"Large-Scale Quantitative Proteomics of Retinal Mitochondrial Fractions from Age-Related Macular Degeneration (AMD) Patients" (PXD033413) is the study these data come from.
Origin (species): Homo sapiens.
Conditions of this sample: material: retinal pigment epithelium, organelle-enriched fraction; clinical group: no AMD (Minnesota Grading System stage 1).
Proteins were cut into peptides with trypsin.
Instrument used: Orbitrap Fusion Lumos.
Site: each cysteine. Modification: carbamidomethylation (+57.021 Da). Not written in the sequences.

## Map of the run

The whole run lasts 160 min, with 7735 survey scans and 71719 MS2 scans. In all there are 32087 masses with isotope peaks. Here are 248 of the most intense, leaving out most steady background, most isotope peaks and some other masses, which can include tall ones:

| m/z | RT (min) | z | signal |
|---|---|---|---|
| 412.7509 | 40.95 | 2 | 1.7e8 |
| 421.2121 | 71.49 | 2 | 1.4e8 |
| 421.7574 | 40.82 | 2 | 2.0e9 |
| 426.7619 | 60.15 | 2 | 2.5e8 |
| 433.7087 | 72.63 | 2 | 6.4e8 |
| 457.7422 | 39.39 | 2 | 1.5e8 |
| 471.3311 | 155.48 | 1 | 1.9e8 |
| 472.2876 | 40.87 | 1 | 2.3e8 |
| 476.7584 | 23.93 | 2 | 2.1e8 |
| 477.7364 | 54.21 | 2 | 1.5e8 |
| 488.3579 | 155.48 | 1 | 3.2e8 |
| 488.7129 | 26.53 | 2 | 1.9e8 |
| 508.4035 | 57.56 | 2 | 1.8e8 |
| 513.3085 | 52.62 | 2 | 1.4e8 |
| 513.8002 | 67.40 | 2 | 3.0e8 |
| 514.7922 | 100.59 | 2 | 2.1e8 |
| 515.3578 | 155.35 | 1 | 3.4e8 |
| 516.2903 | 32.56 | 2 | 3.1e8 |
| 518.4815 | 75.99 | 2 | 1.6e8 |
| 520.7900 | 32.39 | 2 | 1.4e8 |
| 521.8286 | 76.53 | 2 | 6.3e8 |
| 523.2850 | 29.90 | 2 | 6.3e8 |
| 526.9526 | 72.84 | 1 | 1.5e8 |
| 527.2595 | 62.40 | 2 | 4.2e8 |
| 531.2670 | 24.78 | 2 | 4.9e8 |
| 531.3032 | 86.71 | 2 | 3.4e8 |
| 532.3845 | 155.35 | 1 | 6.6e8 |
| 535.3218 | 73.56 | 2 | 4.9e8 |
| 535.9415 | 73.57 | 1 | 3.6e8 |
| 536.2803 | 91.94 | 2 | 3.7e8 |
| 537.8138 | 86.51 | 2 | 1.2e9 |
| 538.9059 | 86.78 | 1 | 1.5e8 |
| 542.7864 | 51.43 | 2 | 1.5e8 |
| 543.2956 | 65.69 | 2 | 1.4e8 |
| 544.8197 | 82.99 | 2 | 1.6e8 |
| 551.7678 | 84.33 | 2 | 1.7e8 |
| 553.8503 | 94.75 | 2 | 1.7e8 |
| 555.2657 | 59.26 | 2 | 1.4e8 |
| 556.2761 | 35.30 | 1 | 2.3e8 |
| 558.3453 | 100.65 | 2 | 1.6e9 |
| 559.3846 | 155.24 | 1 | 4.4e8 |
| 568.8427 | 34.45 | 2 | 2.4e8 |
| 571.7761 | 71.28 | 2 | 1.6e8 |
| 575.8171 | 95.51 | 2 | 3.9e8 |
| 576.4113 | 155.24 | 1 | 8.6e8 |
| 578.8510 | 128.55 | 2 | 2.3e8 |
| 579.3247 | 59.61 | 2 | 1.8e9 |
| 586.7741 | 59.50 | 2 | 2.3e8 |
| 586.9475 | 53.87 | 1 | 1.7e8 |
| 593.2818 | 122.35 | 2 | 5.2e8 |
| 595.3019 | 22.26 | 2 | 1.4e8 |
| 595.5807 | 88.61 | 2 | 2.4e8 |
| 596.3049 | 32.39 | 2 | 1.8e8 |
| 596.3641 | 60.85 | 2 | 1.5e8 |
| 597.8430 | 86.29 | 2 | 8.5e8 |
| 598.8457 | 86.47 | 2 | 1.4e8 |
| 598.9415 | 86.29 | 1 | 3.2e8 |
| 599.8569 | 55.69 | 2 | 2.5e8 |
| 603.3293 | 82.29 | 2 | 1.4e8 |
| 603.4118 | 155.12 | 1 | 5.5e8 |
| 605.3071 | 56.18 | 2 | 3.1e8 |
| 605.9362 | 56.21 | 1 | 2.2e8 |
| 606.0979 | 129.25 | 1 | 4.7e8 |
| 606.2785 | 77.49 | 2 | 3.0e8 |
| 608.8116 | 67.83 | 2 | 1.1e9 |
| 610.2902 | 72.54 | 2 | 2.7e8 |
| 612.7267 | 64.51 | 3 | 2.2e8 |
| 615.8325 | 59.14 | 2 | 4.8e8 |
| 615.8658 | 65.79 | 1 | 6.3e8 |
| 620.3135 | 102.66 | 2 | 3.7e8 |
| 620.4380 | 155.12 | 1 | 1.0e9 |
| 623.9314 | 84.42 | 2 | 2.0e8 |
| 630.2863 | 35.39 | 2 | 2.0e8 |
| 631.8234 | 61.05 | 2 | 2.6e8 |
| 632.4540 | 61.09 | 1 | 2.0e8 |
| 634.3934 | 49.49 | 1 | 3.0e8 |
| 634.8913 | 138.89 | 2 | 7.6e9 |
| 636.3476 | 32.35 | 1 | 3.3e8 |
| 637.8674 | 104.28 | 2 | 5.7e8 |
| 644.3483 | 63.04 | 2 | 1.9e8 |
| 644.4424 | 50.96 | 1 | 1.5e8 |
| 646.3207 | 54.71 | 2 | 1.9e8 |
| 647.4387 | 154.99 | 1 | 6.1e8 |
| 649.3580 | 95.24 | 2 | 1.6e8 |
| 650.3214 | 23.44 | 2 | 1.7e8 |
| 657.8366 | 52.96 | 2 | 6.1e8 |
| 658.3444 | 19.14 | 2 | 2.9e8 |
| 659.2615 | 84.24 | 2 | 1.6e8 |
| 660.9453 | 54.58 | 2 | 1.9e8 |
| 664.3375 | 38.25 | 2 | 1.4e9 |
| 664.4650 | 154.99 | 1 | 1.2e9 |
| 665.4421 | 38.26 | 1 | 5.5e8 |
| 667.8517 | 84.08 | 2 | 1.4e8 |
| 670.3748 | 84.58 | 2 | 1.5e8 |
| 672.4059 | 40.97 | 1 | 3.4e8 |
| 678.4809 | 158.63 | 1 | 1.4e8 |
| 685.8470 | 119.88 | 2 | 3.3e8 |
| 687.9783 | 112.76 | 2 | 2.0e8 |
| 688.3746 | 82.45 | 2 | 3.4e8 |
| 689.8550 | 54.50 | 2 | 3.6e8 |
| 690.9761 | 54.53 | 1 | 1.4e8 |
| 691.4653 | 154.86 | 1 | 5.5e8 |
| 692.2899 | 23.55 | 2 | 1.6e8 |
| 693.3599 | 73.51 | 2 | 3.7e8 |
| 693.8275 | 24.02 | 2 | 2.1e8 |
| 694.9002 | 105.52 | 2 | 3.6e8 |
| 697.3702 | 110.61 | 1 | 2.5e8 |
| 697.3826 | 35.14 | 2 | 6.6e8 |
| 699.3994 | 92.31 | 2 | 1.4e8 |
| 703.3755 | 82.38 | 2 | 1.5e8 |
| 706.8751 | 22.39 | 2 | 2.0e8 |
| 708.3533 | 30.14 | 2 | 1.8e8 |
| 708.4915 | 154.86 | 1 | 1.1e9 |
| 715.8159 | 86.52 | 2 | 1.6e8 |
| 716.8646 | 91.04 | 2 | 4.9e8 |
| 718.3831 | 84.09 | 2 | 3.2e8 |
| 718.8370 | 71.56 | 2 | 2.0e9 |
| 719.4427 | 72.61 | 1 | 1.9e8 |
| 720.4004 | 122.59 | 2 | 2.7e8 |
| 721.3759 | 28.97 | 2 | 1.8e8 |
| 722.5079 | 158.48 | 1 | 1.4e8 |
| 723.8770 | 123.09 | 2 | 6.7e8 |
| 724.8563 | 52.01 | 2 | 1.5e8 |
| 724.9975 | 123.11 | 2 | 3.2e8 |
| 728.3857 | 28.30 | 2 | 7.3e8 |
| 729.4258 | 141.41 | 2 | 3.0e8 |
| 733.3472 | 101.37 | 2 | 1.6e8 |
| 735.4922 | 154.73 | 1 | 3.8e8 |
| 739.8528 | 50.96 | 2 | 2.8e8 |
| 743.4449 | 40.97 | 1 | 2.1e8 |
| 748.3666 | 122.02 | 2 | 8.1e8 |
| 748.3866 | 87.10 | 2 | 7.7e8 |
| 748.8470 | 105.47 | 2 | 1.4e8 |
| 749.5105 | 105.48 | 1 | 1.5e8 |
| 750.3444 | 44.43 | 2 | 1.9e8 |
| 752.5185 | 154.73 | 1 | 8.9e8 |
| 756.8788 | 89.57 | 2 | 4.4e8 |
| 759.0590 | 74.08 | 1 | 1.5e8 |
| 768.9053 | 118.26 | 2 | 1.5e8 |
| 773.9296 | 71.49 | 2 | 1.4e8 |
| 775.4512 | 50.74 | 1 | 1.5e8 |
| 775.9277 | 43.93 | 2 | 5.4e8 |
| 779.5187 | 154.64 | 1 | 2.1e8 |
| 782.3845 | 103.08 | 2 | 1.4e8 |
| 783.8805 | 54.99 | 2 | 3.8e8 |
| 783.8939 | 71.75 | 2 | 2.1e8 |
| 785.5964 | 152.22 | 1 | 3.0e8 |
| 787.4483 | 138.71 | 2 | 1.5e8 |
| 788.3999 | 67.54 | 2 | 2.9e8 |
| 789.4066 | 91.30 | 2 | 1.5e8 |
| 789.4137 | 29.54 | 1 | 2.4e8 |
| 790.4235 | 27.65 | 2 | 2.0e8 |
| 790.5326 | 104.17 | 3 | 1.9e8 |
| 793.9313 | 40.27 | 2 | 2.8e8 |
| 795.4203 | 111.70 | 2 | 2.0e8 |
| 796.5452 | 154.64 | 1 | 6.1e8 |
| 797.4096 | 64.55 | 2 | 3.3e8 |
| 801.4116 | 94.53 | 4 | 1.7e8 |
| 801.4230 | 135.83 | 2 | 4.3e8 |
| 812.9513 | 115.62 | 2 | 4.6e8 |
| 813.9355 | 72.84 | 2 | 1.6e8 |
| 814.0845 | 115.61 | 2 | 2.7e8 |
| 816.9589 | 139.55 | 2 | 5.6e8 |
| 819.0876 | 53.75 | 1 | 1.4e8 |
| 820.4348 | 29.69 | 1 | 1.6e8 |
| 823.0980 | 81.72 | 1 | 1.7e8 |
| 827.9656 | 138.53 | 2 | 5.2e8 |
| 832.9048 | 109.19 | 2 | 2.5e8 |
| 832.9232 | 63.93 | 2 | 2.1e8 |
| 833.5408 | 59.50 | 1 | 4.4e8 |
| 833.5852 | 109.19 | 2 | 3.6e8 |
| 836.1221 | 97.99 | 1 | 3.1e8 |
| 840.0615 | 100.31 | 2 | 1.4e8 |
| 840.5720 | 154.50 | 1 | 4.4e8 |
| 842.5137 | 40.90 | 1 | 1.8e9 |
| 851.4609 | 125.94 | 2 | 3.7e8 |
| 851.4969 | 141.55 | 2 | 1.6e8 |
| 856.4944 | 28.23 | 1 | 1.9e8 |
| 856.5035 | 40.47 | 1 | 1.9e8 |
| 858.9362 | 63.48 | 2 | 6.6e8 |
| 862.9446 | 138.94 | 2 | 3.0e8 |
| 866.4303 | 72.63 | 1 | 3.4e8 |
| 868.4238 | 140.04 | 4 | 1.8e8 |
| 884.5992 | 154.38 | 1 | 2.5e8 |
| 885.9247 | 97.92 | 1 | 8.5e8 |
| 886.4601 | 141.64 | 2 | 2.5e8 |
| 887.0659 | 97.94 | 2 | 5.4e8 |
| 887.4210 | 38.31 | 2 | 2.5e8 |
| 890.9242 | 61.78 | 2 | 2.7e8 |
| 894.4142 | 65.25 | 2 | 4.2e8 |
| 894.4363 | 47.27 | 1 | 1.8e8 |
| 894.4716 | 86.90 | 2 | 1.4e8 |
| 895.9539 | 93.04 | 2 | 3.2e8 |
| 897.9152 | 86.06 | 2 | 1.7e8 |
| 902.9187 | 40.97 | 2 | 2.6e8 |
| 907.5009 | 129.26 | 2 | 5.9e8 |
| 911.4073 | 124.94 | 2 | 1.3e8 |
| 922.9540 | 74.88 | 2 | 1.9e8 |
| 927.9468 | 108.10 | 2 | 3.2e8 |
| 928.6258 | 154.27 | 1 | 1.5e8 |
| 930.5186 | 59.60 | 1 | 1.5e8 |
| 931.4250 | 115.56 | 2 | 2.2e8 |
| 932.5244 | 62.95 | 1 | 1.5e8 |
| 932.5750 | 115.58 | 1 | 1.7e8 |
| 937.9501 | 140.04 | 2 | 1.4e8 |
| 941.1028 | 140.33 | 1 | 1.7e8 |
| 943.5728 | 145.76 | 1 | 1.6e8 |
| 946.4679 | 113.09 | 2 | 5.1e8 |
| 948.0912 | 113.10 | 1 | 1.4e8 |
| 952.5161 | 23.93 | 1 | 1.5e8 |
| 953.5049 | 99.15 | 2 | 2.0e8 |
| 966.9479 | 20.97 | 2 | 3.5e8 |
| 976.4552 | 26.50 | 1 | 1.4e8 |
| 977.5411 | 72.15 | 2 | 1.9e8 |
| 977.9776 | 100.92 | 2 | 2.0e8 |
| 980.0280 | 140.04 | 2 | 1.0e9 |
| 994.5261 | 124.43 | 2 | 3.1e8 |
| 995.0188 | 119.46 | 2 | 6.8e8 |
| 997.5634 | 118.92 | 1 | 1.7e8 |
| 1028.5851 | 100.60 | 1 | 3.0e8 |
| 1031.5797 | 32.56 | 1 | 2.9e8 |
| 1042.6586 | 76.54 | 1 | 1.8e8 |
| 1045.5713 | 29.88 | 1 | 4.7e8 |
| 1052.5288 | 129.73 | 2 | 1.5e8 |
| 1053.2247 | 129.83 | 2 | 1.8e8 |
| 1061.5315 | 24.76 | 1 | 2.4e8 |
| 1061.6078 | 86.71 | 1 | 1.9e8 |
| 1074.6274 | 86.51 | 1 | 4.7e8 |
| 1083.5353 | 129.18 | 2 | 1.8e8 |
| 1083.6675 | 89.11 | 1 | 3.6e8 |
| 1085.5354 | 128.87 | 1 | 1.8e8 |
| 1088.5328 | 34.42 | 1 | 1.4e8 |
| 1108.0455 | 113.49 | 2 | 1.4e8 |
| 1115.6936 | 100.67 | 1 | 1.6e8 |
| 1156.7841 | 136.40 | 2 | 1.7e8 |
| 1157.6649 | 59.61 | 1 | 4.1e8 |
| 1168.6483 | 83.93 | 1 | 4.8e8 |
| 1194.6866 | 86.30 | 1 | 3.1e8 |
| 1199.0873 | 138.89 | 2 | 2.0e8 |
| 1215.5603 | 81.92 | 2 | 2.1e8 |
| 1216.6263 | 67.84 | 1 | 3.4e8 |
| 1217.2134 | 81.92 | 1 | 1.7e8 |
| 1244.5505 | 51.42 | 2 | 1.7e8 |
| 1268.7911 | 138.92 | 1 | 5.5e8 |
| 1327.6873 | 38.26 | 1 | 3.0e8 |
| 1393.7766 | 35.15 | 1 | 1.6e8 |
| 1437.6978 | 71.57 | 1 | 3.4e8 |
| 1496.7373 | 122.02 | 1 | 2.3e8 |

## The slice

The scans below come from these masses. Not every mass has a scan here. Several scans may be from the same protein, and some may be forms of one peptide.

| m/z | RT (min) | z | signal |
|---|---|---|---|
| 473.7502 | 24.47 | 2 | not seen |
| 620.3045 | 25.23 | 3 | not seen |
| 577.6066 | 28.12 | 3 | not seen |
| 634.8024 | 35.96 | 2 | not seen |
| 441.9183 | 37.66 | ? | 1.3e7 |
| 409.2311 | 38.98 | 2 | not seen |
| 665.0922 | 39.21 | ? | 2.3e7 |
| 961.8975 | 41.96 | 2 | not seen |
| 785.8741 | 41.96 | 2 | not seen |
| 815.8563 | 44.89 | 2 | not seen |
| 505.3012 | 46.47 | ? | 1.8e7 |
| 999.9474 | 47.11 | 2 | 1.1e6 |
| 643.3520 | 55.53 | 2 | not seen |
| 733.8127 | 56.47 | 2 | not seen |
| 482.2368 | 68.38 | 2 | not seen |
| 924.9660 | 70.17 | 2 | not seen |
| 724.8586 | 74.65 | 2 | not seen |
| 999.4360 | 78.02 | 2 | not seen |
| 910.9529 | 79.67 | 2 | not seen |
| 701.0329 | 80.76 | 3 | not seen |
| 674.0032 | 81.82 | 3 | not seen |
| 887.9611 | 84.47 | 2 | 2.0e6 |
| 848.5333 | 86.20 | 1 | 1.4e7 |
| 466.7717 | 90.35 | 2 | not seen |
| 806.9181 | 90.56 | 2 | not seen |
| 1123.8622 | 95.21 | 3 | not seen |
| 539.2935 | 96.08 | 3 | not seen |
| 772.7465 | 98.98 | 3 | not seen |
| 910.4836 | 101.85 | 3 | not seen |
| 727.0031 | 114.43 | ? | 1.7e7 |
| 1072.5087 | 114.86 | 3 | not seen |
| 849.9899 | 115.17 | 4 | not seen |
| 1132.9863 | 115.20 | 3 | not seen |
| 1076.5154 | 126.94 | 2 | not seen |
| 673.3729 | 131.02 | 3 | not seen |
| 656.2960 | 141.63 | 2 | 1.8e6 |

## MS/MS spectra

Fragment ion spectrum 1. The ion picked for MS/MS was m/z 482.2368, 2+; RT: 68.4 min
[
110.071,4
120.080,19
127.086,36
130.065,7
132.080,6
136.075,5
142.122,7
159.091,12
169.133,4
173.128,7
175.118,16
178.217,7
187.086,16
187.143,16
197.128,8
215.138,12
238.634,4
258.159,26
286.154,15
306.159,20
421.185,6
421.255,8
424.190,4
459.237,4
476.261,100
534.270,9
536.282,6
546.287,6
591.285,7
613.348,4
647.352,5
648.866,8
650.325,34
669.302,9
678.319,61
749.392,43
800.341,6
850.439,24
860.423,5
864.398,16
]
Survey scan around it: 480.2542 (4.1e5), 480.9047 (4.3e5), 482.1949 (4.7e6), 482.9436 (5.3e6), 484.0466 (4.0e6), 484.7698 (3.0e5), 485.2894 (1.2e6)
Sequence: VWSDPFGR 0.99
What each peak is:
120.080 → Imm-F
159.091 → Imm-W
175.118 → y1
238.634 → y4^2
258.159 → a2
286.154 → b2
424.190 → y7-17^2
459.237 → y4-17
476.261 → y4
591.285 → y5
678.319 → y6
864.398 → y7
Further peaks fit a co-eluting peptide: IMHTDAMIIDMR/3 at m/z 482.90, with y2 306.159, y3 421.185, y4 534.270, y5 647.352, b6 669.302, b7 800.341

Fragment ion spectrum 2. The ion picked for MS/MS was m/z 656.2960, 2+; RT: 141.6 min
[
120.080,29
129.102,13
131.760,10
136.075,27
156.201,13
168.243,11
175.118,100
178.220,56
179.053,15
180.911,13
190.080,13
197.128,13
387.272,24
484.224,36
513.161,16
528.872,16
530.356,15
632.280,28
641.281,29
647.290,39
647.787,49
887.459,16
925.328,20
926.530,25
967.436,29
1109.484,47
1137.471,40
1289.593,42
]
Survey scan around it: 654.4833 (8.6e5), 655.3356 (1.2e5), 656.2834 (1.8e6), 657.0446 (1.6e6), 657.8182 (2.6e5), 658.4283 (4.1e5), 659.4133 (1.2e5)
Sequence: no confident match

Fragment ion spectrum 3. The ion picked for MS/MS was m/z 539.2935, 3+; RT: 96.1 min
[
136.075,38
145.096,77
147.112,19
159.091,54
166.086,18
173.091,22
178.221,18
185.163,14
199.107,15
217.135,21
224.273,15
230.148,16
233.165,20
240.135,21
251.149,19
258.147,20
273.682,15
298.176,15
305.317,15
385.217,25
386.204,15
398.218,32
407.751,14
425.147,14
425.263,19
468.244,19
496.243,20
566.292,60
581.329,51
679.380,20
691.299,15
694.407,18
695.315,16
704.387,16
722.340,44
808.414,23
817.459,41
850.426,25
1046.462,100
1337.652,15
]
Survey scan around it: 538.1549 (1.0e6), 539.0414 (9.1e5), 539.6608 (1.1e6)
Sequence: [Gln->pyro-Glu]-QKVEILNELYQQK 0.99
What each peak is:
136.075 → Imm-Y
147.112 → y1
240.135 → b2
258.147 → y2-17
385.217 → y3-18
386.204 → y3-17
468.244 → b4
566.292 → y4
581.329 → b5
679.380 → y5
694.407 → b6
808.414 → y6

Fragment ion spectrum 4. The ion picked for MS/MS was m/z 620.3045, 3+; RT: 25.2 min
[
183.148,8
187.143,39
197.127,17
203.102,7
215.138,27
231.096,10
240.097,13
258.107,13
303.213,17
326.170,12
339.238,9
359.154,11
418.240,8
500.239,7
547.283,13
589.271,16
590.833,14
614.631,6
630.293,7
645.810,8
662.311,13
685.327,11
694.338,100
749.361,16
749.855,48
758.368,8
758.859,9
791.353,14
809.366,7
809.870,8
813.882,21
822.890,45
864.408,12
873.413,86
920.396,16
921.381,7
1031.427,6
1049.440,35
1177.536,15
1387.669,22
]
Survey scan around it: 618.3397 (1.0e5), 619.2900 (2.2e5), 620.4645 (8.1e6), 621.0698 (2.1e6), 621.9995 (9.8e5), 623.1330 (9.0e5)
Sequence: ITEQPLKEEEDEDRK 0.99
What each peak is:
187.143 → a2
197.127 → b2-18
203.102 → int. TE-28
215.138 → b2
231.096 → int. TE
240.097 → int. EQ-18
258.107 → int. EQ
303.213 → y2
326.170 → b3-18
339.238 → int. PLK
359.154 → int. TEQ
418.240 → y3
547.283 → y4
589.271 → y9^2
614.631 → prec-17^3
645.810 → y10^2
662.311 → y5
685.327 → y11-18^2
694.338 → y11^2
749.361 → y12-18^2
749.855 → y12-17^2
758.368 → y12^2
791.353 → y6
813.882 → y13-18^2
822.890 → y13^2
864.408 → y14-18^2
873.413 → y14^2
920.396 → y7
1031.427 → y8-18
1049.440 → y8
1177.536 → y9
1387.669 → y11

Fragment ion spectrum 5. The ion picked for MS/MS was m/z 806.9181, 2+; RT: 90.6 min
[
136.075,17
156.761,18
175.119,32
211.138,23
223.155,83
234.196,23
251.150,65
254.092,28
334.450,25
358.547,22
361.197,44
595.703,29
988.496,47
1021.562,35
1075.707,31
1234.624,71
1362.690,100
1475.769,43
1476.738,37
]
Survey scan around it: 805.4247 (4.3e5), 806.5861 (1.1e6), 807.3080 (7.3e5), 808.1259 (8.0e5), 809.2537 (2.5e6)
Sequence: HLQFVEEEAELLR 0.90
What each peak is:
175.119 → y1
223.155 → a2
251.150 → b2
361.197 → b3-18
988.496 → y8
1234.624 → y10
1362.690 → y11
1475.769 → y12

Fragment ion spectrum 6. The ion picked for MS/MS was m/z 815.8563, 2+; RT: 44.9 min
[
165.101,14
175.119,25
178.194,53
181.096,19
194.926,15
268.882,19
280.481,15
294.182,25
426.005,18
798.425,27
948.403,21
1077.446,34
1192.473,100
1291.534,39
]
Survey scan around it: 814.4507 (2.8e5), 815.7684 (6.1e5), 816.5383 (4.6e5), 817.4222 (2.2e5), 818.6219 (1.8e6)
Sequence: EPIVDEDDDVAEER 0.90
What each peak is:
175.119 → y1
948.403 → y8
1077.446 → y9
1192.473 → y10
1291.534 → y11

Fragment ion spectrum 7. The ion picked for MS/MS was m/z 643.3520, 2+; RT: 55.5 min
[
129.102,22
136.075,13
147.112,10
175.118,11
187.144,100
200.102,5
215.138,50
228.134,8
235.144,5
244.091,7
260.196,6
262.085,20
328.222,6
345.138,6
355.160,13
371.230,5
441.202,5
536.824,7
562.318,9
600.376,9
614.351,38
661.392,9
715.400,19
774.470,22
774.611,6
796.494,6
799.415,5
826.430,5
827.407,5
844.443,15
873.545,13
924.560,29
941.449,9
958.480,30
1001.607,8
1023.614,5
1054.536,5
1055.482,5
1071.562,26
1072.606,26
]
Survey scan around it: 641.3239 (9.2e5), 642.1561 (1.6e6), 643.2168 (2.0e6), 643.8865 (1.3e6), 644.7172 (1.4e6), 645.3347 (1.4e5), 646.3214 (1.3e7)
Sequence: TLLNETPEQIK 0.99
What each peak is:
129.102 → y1-18
147.112 → y1
187.144 → a2
215.138 → b2
228.134 → int. LN
244.091 → int. NE
260.196 → y2
328.222 → b3
345.138 → int. NET
355.160 → int. PEQ
371.230 → y3-17
614.351 → y5
715.400 → y6
826.430 → y7-18
827.407 → y7-17
844.443 → y7
941.449 → y8-17
958.480 → y8
1054.536 → y9-17
1071.562 → y9

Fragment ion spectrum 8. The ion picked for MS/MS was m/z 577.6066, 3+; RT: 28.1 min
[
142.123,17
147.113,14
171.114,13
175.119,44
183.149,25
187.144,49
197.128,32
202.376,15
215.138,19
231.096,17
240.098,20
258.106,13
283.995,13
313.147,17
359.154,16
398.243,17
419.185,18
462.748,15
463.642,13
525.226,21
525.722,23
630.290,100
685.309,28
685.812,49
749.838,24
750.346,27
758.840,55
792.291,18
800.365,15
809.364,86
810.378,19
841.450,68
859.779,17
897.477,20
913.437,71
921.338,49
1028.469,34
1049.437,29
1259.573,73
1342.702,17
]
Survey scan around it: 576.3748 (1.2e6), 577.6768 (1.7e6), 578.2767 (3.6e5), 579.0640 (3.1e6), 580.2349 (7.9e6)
Compared with scan 4, this peptide measures about 128.09 Da lighter. Recurring here: scan 4's b2. Moved by the same mass: that scan's y2 to 175.119 (y1 here), y4 to 419.185 (y3 here), y7 to 792.291 (y6 here), y8 to 921.338 (y7 here), y9 to 1049.437 (y8 here).
Sequence: ITEQPLKEEEDEDR 0.99
What each peak is:
175.119 → y1
187.144 → a2
197.128 → b2-18
215.138 → b2
231.096 → int. TE
240.098 → int. EQ-18
258.106 → int. EQ
359.154 → int. TEQ
419.185 → y3
525.226 → y8^2
630.290 → y10^2
685.309 → y11-18^2
685.812 → y11-17^2
749.838 → y12-18^2
750.346 → y12-18^2 M+1
758.840 → y12^2
792.291 → y6
800.365 → y13-18^2
809.364 → y13^2
921.338 → y7
1049.437 → y8
1259.573 → y10

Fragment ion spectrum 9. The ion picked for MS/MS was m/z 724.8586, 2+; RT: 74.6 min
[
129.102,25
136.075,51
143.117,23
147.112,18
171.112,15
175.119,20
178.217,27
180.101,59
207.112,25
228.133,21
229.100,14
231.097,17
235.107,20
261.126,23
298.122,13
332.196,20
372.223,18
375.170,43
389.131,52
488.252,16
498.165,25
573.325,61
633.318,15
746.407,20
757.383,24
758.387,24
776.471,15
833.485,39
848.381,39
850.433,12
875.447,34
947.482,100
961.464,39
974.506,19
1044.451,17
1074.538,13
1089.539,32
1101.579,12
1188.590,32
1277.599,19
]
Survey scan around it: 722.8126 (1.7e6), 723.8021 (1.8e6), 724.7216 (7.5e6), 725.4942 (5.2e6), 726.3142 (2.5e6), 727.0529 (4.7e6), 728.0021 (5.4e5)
Sequence: IM[Oxidation]NLICDPDLTK 0.99
What each peak is:
129.102 → y1-18
147.112 → y1
261.126 → b2
375.170 → b3
488.252 → b4
573.325 → y5
848.381 → y7
961.464 → y8
1074.538 → y9
1188.590 → y10

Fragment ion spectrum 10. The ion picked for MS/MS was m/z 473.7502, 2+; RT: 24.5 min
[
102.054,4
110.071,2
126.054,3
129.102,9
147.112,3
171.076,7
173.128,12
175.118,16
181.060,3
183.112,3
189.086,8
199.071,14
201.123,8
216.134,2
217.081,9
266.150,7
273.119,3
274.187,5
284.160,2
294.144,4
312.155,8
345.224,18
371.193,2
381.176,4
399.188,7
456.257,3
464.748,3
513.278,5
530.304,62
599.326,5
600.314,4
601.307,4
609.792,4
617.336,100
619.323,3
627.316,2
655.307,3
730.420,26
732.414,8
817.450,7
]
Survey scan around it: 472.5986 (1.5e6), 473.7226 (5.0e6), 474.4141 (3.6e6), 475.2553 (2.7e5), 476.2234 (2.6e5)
Sequence: ESLSGQAVR 0.99
What each peak is:
102.054 → a1
173.128 → int. SL-28
175.118 → y1
183.112 → int. SL-18
189.086 → a2
199.071 → b2-18
201.123 → int. SL
217.081 → b2
273.119 → int. SGQ
274.187 → y2
312.155 → b3-18
345.224 → y3
399.188 → b4-18
456.257 → y4-17
464.748 → prec-18^2
513.278 → y5-17
530.304 → y5
599.326 → y6-18
600.314 → y6-17
617.336 → y6
655.307 → b7-18
730.420 → y7
817.450 → y8

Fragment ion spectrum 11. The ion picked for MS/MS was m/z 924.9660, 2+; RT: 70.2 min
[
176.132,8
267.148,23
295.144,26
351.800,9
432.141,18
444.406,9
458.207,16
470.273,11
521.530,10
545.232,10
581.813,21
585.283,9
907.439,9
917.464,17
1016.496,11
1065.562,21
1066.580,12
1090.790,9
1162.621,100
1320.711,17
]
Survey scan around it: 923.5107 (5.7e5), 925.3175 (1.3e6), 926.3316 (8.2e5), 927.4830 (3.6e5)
Sequence: FFYAGTPPAGLAADSHVK 0.90
What each peak is:
267.148 → a2
295.144 → b2
458.207 → b3
470.273 → y4
581.813 → y12^2
1065.562 → y11
1162.621 → y12

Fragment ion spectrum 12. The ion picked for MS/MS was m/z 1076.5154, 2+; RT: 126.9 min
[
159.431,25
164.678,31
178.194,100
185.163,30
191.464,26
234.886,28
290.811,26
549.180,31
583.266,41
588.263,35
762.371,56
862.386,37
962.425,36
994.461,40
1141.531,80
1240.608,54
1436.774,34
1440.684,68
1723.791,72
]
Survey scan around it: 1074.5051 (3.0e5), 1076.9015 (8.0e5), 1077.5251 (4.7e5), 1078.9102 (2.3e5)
Sequence: VISEPGEAEVFMTPEDFVR 0.90
What each peak is:
185.163 → a2
583.266 → int. PGEAEV
588.263 → int. PEDFV
762.371 → y6
994.461 → y8
1141.531 → y9
1240.608 → y10
1440.684 → y12
1723.791 → y15

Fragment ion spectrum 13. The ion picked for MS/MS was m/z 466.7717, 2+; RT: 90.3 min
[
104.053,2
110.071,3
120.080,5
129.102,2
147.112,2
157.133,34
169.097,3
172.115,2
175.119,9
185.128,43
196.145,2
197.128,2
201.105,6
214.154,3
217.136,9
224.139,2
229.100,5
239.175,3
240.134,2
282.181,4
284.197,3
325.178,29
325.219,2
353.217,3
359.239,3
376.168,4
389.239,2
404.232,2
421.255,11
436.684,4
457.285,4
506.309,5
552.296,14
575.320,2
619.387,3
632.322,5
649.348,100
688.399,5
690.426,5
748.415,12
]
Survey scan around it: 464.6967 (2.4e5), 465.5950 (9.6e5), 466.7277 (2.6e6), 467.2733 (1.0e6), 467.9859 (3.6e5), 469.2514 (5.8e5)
Sequence: ALVPMFVR 0.99
What each peak is:
104.053 → Imm-M
120.080 → Imm-F
157.133 → a2
175.119 → y1
185.128 → b2
197.128 → int. VP
201.105 → int. PM-28
229.100 → int. PM
284.197 → b3
325.178 → y5^2
376.168 → int. PMF
404.232 → y3-17
421.255 → y3
552.296 → y4
632.322 → y5-17
649.348 → y5
748.415 → y6
Further peaks fit a co-eluting peptide: QLALFLAR/2 at m/z 466.29, with y3 359.239, y4 506.309, y5 619.387, y6 690.426

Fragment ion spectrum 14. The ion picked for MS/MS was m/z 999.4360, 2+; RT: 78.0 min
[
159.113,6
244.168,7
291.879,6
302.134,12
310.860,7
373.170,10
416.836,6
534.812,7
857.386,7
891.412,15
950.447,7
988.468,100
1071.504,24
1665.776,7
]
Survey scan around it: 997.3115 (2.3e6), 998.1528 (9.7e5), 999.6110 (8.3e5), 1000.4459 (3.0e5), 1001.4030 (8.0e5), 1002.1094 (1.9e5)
Sequence: no confident match

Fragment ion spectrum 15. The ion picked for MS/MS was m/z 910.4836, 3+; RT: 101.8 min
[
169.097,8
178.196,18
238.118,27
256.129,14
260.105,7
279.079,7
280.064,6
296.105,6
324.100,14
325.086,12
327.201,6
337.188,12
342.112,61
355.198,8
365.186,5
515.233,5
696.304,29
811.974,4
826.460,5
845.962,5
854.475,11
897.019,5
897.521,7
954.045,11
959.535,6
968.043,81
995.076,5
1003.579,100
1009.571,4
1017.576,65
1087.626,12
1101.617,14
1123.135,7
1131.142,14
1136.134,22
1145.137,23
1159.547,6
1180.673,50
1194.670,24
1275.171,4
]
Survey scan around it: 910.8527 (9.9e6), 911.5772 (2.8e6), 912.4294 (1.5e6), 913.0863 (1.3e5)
Sequence: ESLSGQAVRRPLVASVGLNVPASVCY 0.60; anything else 0.40
What each peak is:
169.097 → int. PA
238.118 → int. PAS-18
256.129 → int. PAS
260.105 → int. VC
324.100 → y2-18
327.201 → int. LNV
342.112 → y2
355.198 → int. VPAS
696.304 → y6
845.962 → b17-17^2
854.475 → b17^2
959.535 → b19-17^2
968.043 → b19^2
1017.576 → b20^2
1101.617 → b22^2
1136.134 → b23-18^2
1145.137 → b23^2
1194.670 → b24^2

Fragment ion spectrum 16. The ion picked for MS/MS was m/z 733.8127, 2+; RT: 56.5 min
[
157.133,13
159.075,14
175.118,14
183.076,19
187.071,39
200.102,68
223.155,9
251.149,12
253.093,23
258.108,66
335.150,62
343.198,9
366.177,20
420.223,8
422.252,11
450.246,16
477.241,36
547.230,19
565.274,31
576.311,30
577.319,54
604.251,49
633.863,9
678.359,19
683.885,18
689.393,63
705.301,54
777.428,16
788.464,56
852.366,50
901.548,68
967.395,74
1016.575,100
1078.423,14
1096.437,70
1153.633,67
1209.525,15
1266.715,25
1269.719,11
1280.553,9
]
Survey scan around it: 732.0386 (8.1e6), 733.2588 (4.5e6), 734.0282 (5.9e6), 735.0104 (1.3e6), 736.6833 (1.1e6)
Sequence: GEALEDFTGPDCR 0.99
What each peak is:
159.075 → a2
175.118 → y1
187.071 → b2
258.108 → b3
335.150 → y2
547.230 → y4
604.251 → y5
705.301 → y6
852.366 → y7
967.395 → y8
1078.423 → y9-18
1096.437 → y9
1209.525 → y10
1280.553 → y11

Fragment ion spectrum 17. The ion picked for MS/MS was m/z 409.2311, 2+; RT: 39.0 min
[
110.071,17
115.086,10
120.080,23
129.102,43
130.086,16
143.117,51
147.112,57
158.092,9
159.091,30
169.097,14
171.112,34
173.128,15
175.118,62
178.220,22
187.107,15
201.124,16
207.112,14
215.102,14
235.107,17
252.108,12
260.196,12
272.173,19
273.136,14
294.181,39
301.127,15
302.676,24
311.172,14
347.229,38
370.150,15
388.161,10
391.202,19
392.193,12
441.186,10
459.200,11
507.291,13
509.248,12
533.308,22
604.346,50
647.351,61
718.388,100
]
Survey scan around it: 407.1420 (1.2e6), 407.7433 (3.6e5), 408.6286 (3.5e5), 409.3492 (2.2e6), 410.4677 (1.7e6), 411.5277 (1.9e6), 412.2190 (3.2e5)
Sequence: VANWSIK 0.99
What each peak is:
129.102 → y1-18
130.086 → y1-17
143.117 → a2
147.112 → y1
159.091 → Imm-W
171.112 → b2
173.128 → int. SI-28
201.124 → int. SI
260.196 → y2
273.136 → int. NW-28
301.127 → int. NW
347.229 → y3
370.150 → int. NWS-18
388.161 → int. NWS
459.200 → int. ANWS
533.308 → y4
647.351 → y5
718.388 → y6

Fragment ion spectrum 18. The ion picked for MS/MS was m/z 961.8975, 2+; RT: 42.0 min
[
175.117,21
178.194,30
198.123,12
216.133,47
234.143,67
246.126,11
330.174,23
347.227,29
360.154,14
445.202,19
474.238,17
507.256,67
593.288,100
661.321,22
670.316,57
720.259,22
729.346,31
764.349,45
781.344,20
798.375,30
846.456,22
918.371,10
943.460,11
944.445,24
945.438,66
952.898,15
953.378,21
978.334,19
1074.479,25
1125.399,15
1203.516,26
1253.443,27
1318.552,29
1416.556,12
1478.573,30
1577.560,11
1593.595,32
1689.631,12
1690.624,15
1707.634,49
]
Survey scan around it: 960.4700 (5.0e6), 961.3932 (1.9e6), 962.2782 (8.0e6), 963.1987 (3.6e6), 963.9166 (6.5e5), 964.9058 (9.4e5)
Sequence: SKNDCDEEFQYCLSK 0.99
What each peak is:
198.123 → b2-18
216.133 → b2
234.143 → y2
330.174 → b3
347.227 → y3
445.202 → b4
507.256 → y4
670.316 → y5
720.259 → b6
781.344 → y6-17
798.375 → y6
918.371 → y14^2
945.438 → y7
952.898 → prec-18^2
953.378 → prec-17^2
978.334 → b8
1074.479 → y8
1125.399 → b9
1203.516 → y9
1253.443 → b10
1318.552 → y10
1478.573 → y11
1593.595 → y12
1689.631 → b13
1690.624 → y13-17
1707.634 → y13

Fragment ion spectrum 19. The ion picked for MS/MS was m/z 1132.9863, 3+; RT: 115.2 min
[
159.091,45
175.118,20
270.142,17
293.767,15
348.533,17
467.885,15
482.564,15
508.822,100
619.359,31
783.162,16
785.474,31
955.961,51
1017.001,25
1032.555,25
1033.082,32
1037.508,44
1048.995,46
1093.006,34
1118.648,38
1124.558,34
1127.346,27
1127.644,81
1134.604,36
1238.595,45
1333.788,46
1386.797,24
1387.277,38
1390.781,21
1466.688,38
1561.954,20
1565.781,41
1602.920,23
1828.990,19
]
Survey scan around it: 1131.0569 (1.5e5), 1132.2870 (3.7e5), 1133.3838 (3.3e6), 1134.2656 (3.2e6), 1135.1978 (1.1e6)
Sequence: GVAGALRPLVQATVPATPEQPVLDLKRPFLSR 0.60; anything else 0.40
What each peak is:
175.118 → y1
270.142 → int. PAT
508.822 → y8^2
619.359 → y5
1333.788 → b14
1386.797 → y25^2
1602.920 → b17

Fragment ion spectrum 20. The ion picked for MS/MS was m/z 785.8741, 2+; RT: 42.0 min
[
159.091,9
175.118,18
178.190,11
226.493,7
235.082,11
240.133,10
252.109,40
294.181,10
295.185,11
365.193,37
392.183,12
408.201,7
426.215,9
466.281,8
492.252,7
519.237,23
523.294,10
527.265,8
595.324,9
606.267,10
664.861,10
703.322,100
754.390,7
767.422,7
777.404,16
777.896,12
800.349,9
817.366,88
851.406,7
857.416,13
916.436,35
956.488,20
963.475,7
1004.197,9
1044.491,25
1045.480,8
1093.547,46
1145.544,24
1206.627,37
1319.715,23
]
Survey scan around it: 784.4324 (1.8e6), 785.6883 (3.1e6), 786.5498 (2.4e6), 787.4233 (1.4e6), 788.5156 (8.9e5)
Sequence: [Gln->pyro-Glu]-QKWTQVNPSPSCR 0.99
What each peak is:
159.091 → Imm-W
175.118 → y1
240.133 → b2
408.201 → b3-18
426.215 → b3
519.237 → y4
527.265 → b4
606.267 → y5
703.322 → y6
754.390 → b6
800.349 → y7-17
817.366 → y7
851.406 → b7-17
916.436 → y8
1044.491 → y9
1145.544 → y10

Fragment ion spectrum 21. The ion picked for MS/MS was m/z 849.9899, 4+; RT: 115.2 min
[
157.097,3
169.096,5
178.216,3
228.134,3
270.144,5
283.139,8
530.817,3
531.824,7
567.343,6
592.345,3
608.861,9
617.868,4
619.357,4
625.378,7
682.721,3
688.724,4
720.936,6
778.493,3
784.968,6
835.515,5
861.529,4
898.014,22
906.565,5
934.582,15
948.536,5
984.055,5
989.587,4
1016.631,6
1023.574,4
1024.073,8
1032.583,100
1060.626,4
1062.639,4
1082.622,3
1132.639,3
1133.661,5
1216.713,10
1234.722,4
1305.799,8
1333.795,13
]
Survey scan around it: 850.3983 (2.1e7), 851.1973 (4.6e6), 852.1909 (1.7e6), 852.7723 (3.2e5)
Sequence: GVAGALRPLVQATVPATPEQPVLDLKRPFLSR 0.99
What each peak is:
157.097 → b2
169.096 → int. PA
228.134 → b3
270.144 → int. PAT
531.824 → b11^2
567.343 → b12^2
608.861 → b13-18^2
617.868 → b13^2
619.357 → y5
625.378 → b7
688.724 → y18^3
720.936 → y12^2
784.968 → y13^2
835.515 → b9
898.014 → y15^2
934.582 → b10
948.536 → y16^2
984.055 → y17^2
1016.631 → y8
1023.574 → y18-18^2
1024.073 → y18-17^2
1032.583 → y18^2
1062.639 → b11
1132.639 → y20^2
1216.713 → b13-18
1234.722 → b13
1305.799 → a14
1333.795 → b14

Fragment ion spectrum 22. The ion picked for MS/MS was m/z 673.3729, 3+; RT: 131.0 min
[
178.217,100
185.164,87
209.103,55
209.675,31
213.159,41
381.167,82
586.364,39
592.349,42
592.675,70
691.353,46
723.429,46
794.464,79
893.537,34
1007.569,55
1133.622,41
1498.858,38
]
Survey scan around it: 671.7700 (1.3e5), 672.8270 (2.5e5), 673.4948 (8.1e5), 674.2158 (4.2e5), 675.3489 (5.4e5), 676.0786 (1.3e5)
Sequence: GWHALVSFLNVAHNAILR 0.90
What each peak is:
381.167 → b3
586.364 → y5
723.429 → y6
794.464 → y7
893.537 → y8
1007.569 → y9

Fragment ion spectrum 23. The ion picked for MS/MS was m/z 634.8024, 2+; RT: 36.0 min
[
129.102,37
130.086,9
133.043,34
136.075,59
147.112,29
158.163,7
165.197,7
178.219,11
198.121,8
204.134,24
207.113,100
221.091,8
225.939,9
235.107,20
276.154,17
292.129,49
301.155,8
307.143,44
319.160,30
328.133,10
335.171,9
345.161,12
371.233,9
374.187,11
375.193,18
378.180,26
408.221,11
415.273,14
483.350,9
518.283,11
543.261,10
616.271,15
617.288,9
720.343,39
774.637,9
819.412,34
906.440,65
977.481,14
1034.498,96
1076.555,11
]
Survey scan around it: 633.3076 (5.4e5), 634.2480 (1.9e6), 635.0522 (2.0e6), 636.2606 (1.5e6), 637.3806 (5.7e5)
Sequence: AYGASVSDEELK 0.99
What each peak is:
129.102 → y1-18
130.086 → y1-17
136.075 → Imm-Y
147.112 → y1
207.113 → a2
221.091 → int. YG
235.107 → b2
292.129 → b3
345.161 → b4-18
371.233 → y3-18
518.283 → y4
616.271 → y5-17
720.343 → y6
819.412 → y7
906.440 → y8
977.481 → y9
1034.498 → y10

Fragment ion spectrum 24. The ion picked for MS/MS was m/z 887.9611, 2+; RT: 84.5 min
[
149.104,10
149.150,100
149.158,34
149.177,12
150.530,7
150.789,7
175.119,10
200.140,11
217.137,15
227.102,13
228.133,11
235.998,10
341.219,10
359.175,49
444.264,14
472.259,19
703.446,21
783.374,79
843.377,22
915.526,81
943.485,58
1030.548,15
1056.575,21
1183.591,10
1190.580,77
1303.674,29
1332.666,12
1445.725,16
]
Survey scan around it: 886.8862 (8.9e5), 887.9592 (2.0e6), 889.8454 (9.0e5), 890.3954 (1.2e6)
Sequence: IMNLICDPDLTKVSR 0.99
What each peak is:
175.119 → y1
200.140 → int. NL-28
217.137 → a2
228.133 → int. NL
341.219 → int. NLI
359.175 → b3
444.264 → a4
472.259 → b4
703.446 → y6
843.377 → b7-17
915.526 → y8
1030.548 → y9
1190.580 → y10
1303.674 → y11

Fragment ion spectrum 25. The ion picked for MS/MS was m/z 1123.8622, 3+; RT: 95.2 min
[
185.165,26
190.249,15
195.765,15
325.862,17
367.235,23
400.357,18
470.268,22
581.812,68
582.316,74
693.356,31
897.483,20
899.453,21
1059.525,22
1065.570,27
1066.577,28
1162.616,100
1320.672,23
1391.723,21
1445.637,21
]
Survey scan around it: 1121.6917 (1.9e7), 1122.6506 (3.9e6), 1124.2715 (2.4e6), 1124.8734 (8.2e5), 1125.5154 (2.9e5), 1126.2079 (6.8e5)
Compared with scan 11, this peptide measures about 1520.65 Da heavier. The peaks in common include that scan's y4, y11, y12 and y12^2.
Sequence: LVGEEEAGFGECDKFFYAGTPPAGLAADSHVK 0.60; anything else 0.40
What each peak is:
185.165 → a2
470.268 → y4
581.812 → y12^2
582.316 → y12^2 M+1
897.483 → y9
1065.570 → y11
1066.577 → y11 M+1
1162.616 → y12
1320.672 → y14
1391.723 → y15

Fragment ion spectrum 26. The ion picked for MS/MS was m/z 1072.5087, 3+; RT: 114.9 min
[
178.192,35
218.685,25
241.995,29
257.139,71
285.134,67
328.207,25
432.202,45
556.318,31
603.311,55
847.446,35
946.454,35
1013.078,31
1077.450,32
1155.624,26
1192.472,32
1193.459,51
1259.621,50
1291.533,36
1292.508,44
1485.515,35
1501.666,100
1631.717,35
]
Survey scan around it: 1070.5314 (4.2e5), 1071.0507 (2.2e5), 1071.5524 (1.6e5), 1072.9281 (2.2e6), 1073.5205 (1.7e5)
Against scan 6, the neutral mass is about 1584.81 Da heavier. Recurring here: scan 6's y9, y10 and y11.
Sequence: HFFLSQWIAEPTKEPIVDEDDDVAEER 0.90
What each peak is:
257.139 → a2
285.134 → b2
432.202 → b3
603.311 → y5
946.454 → b7
1077.450 → y9
1192.472 → y10
1259.621 → b10
1291.533 → y11
1501.666 → y13

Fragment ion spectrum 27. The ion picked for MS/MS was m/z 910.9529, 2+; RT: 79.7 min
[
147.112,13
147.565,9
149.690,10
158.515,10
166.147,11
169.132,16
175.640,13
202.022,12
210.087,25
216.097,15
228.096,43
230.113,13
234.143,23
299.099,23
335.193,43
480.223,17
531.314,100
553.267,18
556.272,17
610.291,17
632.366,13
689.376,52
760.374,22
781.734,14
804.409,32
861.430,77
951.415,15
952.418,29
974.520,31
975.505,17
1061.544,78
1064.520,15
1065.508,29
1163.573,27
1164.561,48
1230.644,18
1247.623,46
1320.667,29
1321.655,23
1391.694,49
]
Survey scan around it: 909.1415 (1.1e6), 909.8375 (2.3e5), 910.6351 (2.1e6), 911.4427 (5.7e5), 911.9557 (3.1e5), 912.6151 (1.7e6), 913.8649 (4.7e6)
Sequence: GTLNYINSPDNTPSLSK 0.40; GSQARPHSTLQGFGYSK 0.20; anything else 0.40
Another sequence also explains some of the peaks.
What each peak is (first sequence):
147.112 → y1
234.143 → y2
531.314 → y5
632.366 → y6
861.430 → y8

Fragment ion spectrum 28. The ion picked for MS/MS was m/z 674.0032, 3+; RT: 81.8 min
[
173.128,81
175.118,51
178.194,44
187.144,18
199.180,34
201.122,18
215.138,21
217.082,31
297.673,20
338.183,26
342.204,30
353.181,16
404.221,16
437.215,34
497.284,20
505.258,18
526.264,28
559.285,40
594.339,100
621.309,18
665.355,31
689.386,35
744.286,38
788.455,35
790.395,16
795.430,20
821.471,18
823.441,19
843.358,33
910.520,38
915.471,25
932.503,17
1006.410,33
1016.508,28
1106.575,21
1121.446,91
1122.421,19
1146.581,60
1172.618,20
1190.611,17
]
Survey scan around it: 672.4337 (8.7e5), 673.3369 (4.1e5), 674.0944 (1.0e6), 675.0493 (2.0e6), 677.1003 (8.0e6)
Sequence: LTMLPECPEGAGGLPPPQR 0.90
What each peak is:
175.118 → y1
187.144 → a2
215.138 → b2
297.673 → y5^2
497.284 → y4
594.339 → y5
821.471 → y8
932.503 → y10-17

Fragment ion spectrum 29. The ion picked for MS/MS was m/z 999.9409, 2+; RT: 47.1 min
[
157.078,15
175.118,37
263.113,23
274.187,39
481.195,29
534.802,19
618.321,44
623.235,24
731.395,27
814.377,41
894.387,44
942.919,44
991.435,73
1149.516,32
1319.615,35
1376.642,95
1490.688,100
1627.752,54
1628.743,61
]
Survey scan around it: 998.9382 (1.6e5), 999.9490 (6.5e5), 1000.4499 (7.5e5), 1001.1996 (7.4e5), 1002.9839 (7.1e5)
Sequence: NPCHNGGLCEEISQEVR 0.99
What each peak is:
175.118 → y1
274.187 → y2
618.321 → y5
623.235 → b5
731.395 → y6
814.377 → y14^2
894.387 → y15^2
942.919 → y16^2
991.435 → prec-17^2
1149.516 → y9
1319.615 → y11
1376.642 → y12
1490.688 → y13
1627.752 → y14
1628.743 → y14 M+1

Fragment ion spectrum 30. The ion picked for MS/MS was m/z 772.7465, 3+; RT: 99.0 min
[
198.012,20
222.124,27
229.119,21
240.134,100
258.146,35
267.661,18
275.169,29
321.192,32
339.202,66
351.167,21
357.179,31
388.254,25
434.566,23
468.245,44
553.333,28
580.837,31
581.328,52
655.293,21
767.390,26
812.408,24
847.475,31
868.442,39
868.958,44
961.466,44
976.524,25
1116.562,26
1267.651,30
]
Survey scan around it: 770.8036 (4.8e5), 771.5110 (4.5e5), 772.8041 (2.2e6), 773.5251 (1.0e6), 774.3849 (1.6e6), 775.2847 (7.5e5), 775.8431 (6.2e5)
Relative to scan 3, this peptide measures about 700.36 Da heavier. Shared peaks include that scan's b2, b4 and b5. Moved by the same mass: that scan's y1 to 847.475 (y7 here).
Sequence: [Gln->pyro-Glu]-QKVEILNELYQQKEMALQK 0.90
What each peak is:
222.124 → b2-18
229.119 → int. VE
240.134 → b2
258.146 → y2-17
275.169 → y2
321.192 → b3-18
339.202 → b3
357.179 → int. LNE
388.254 → y3
468.245 → b4
553.333 → a5
581.328 → b5
847.475 → y7

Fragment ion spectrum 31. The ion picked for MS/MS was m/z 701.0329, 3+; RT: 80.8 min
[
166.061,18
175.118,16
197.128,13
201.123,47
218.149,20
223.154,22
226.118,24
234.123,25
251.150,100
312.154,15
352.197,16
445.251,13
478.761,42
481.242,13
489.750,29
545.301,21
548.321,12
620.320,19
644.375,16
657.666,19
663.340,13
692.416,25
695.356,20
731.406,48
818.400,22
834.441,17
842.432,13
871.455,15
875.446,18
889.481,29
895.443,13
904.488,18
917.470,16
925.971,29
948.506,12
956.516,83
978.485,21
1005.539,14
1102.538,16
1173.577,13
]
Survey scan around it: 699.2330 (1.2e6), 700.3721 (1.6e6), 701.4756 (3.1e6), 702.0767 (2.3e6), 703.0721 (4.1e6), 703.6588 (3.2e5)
Sequence: LHTTLLDITDPQSVQQAAK + a sodium ion in place of a proton (+21.982 Da) (site open) 0.40; anything else 0.60
What each peak is:
201.123 → y2-17
218.149 → y2
223.154 → a2
226.118 → int. PQ
251.150 → b2
352.197 → b3
478.761 → y9^2
545.301 → y5
548.321 → b5-18
644.375 → y6
663.340 → y18^3
695.356 → prec-17^3
731.406 → y7
842.432 → y8-17
875.446 → y16^2
917.470 → y17-17^2
925.971 → y17^2
956.516 → y9

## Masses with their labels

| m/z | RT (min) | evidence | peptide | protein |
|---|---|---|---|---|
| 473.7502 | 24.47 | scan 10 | ESLSGQAVR | UQCRFS1 (or a close relative) |
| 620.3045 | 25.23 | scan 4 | ITEQPLKEEEDEDRK | ERMN |
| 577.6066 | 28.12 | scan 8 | ITEQPLKEEEDEDR | ERMN |
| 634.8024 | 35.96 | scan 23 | AYGASVSDEELK | CHCHD3 |
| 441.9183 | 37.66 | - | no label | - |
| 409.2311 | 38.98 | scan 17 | VANWSIK | ABCA4 |
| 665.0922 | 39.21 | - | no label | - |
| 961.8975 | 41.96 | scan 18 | SKNDCDEEFQYCLSK | PLA2G12A |
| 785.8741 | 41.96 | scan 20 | [Gln->pyro-Glu]-QKWTQVNPSPSCR | ABCA4 |
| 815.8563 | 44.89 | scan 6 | EPIVDEDDDVAEER | ABCA4 |
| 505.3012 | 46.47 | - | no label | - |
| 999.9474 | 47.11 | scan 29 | NPCHNGGLCEEISQEVR | MFGE8 |
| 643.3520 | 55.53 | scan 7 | TLLNETPEQIK | PROM1 |
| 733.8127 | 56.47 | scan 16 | GEALEDFTGPDCR | MIA3 |
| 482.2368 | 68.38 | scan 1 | VWSDPFGR | SMIM20 |
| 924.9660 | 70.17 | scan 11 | FFYAGTPPAGLAADSHVK | ENDOD1 |
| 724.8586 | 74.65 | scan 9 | IM[Oxidation]NLICDPDLTK | RDH5 |
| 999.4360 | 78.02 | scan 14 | no label | - |
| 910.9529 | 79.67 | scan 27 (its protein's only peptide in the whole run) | GTLNYINSPDNTPSLSK (only a guess) | SYDE2, if the peptide is right (rests on one peptide) |
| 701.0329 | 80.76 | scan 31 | LHTTLLDITDPQSVQQAAK and a sodium ion in place of a proton (+21.982 Da), position not fixed by the fragments (only a guess) | RDH5, if the peptide is right |
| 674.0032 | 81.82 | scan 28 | LTMLPECPEGAGGLPPPQR | ABCA4 |
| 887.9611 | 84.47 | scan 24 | IMNLICDPDLTKVSR | RDH5 |
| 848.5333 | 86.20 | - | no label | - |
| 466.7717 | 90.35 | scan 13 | ALVPMFVR | POR |
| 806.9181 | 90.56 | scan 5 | HLQFVEEEAELLR | MTCL1 (or a close relative) |
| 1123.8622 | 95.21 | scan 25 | LVGEEEAGFGECDKFFYAGTPPAGLAADSHVK (uncertain) | ENDOD1, if the peptide is right |
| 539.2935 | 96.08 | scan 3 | [Gln->pyro-Glu]-QKVEILNELYQQK | MIA3 |
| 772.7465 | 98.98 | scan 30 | [Gln->pyro-Glu]-QKVEILNELYQQKEMALQK | MIA3 |
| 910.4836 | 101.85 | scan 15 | ESLSGQAVRRPLVASVGLNVPASVCY (uncertain) | UQCRFS1 (or a close relative), if the peptide is right |
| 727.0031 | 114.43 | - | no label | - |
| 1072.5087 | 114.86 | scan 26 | HFFLSQWIAEPTKEPIVDEDDDVAEER | ABCA4 |
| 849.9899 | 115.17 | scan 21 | GVAGALRPLVQATVPATPEQPVLDLKRPFLSR | UQCRFS1 (or a close relative) |
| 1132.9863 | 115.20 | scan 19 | GVAGALRPLVQATVPATPEQPVLDLKRPFLSR (uncertain) | UQCRFS1 (or a close relative), if the peptide is right |
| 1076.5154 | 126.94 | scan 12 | VISEPGEAEVFMTPEDFVR | MICU1 |
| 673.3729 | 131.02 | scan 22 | GWHALVSFLNVAHNAILR | ABCA4 |
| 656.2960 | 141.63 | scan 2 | no label | - |

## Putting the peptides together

- Scans 3, 16 and 30: 3 peptides of Transport and Golgi organization protein 1 homolog (MIA3, Q5JRA6). These scans cover residues 50-62 and 1518-1536 of its 1907 residues.
- Scans 4 and 8: 2 peptides of Ermin (ERMN, Q8TAM6). These scans cover residues 134-148 of its 284 residues.
- Scans 6, 17, 20, 22, 26 and 28: 6 peptides of Retinal-specific phospholipid-transporting ATPase ABCA4 (ABCA4, P78363). These scans cover residues 1477-1489, 1496-1514, 1623-1640, 1899-1925 and 2050-2056 of its 2273 residues.
- Scans 9 and 24: 2 peptides of Retinol dehydrogenase 5 (RDH5, Q92781). These scans cover residues 252-266 of its 318 residues. Scan 31 may belong here too.
- Scans 10 and 21: 2 peptides of Cytochrome b-c1 complex subunit Rieske, mitochondrial (UQCRFS1, P47985). These scans cover residues 21-61 of its 274 residues. Each could also come from a close relative. Scans 15 and 19 may belong here too.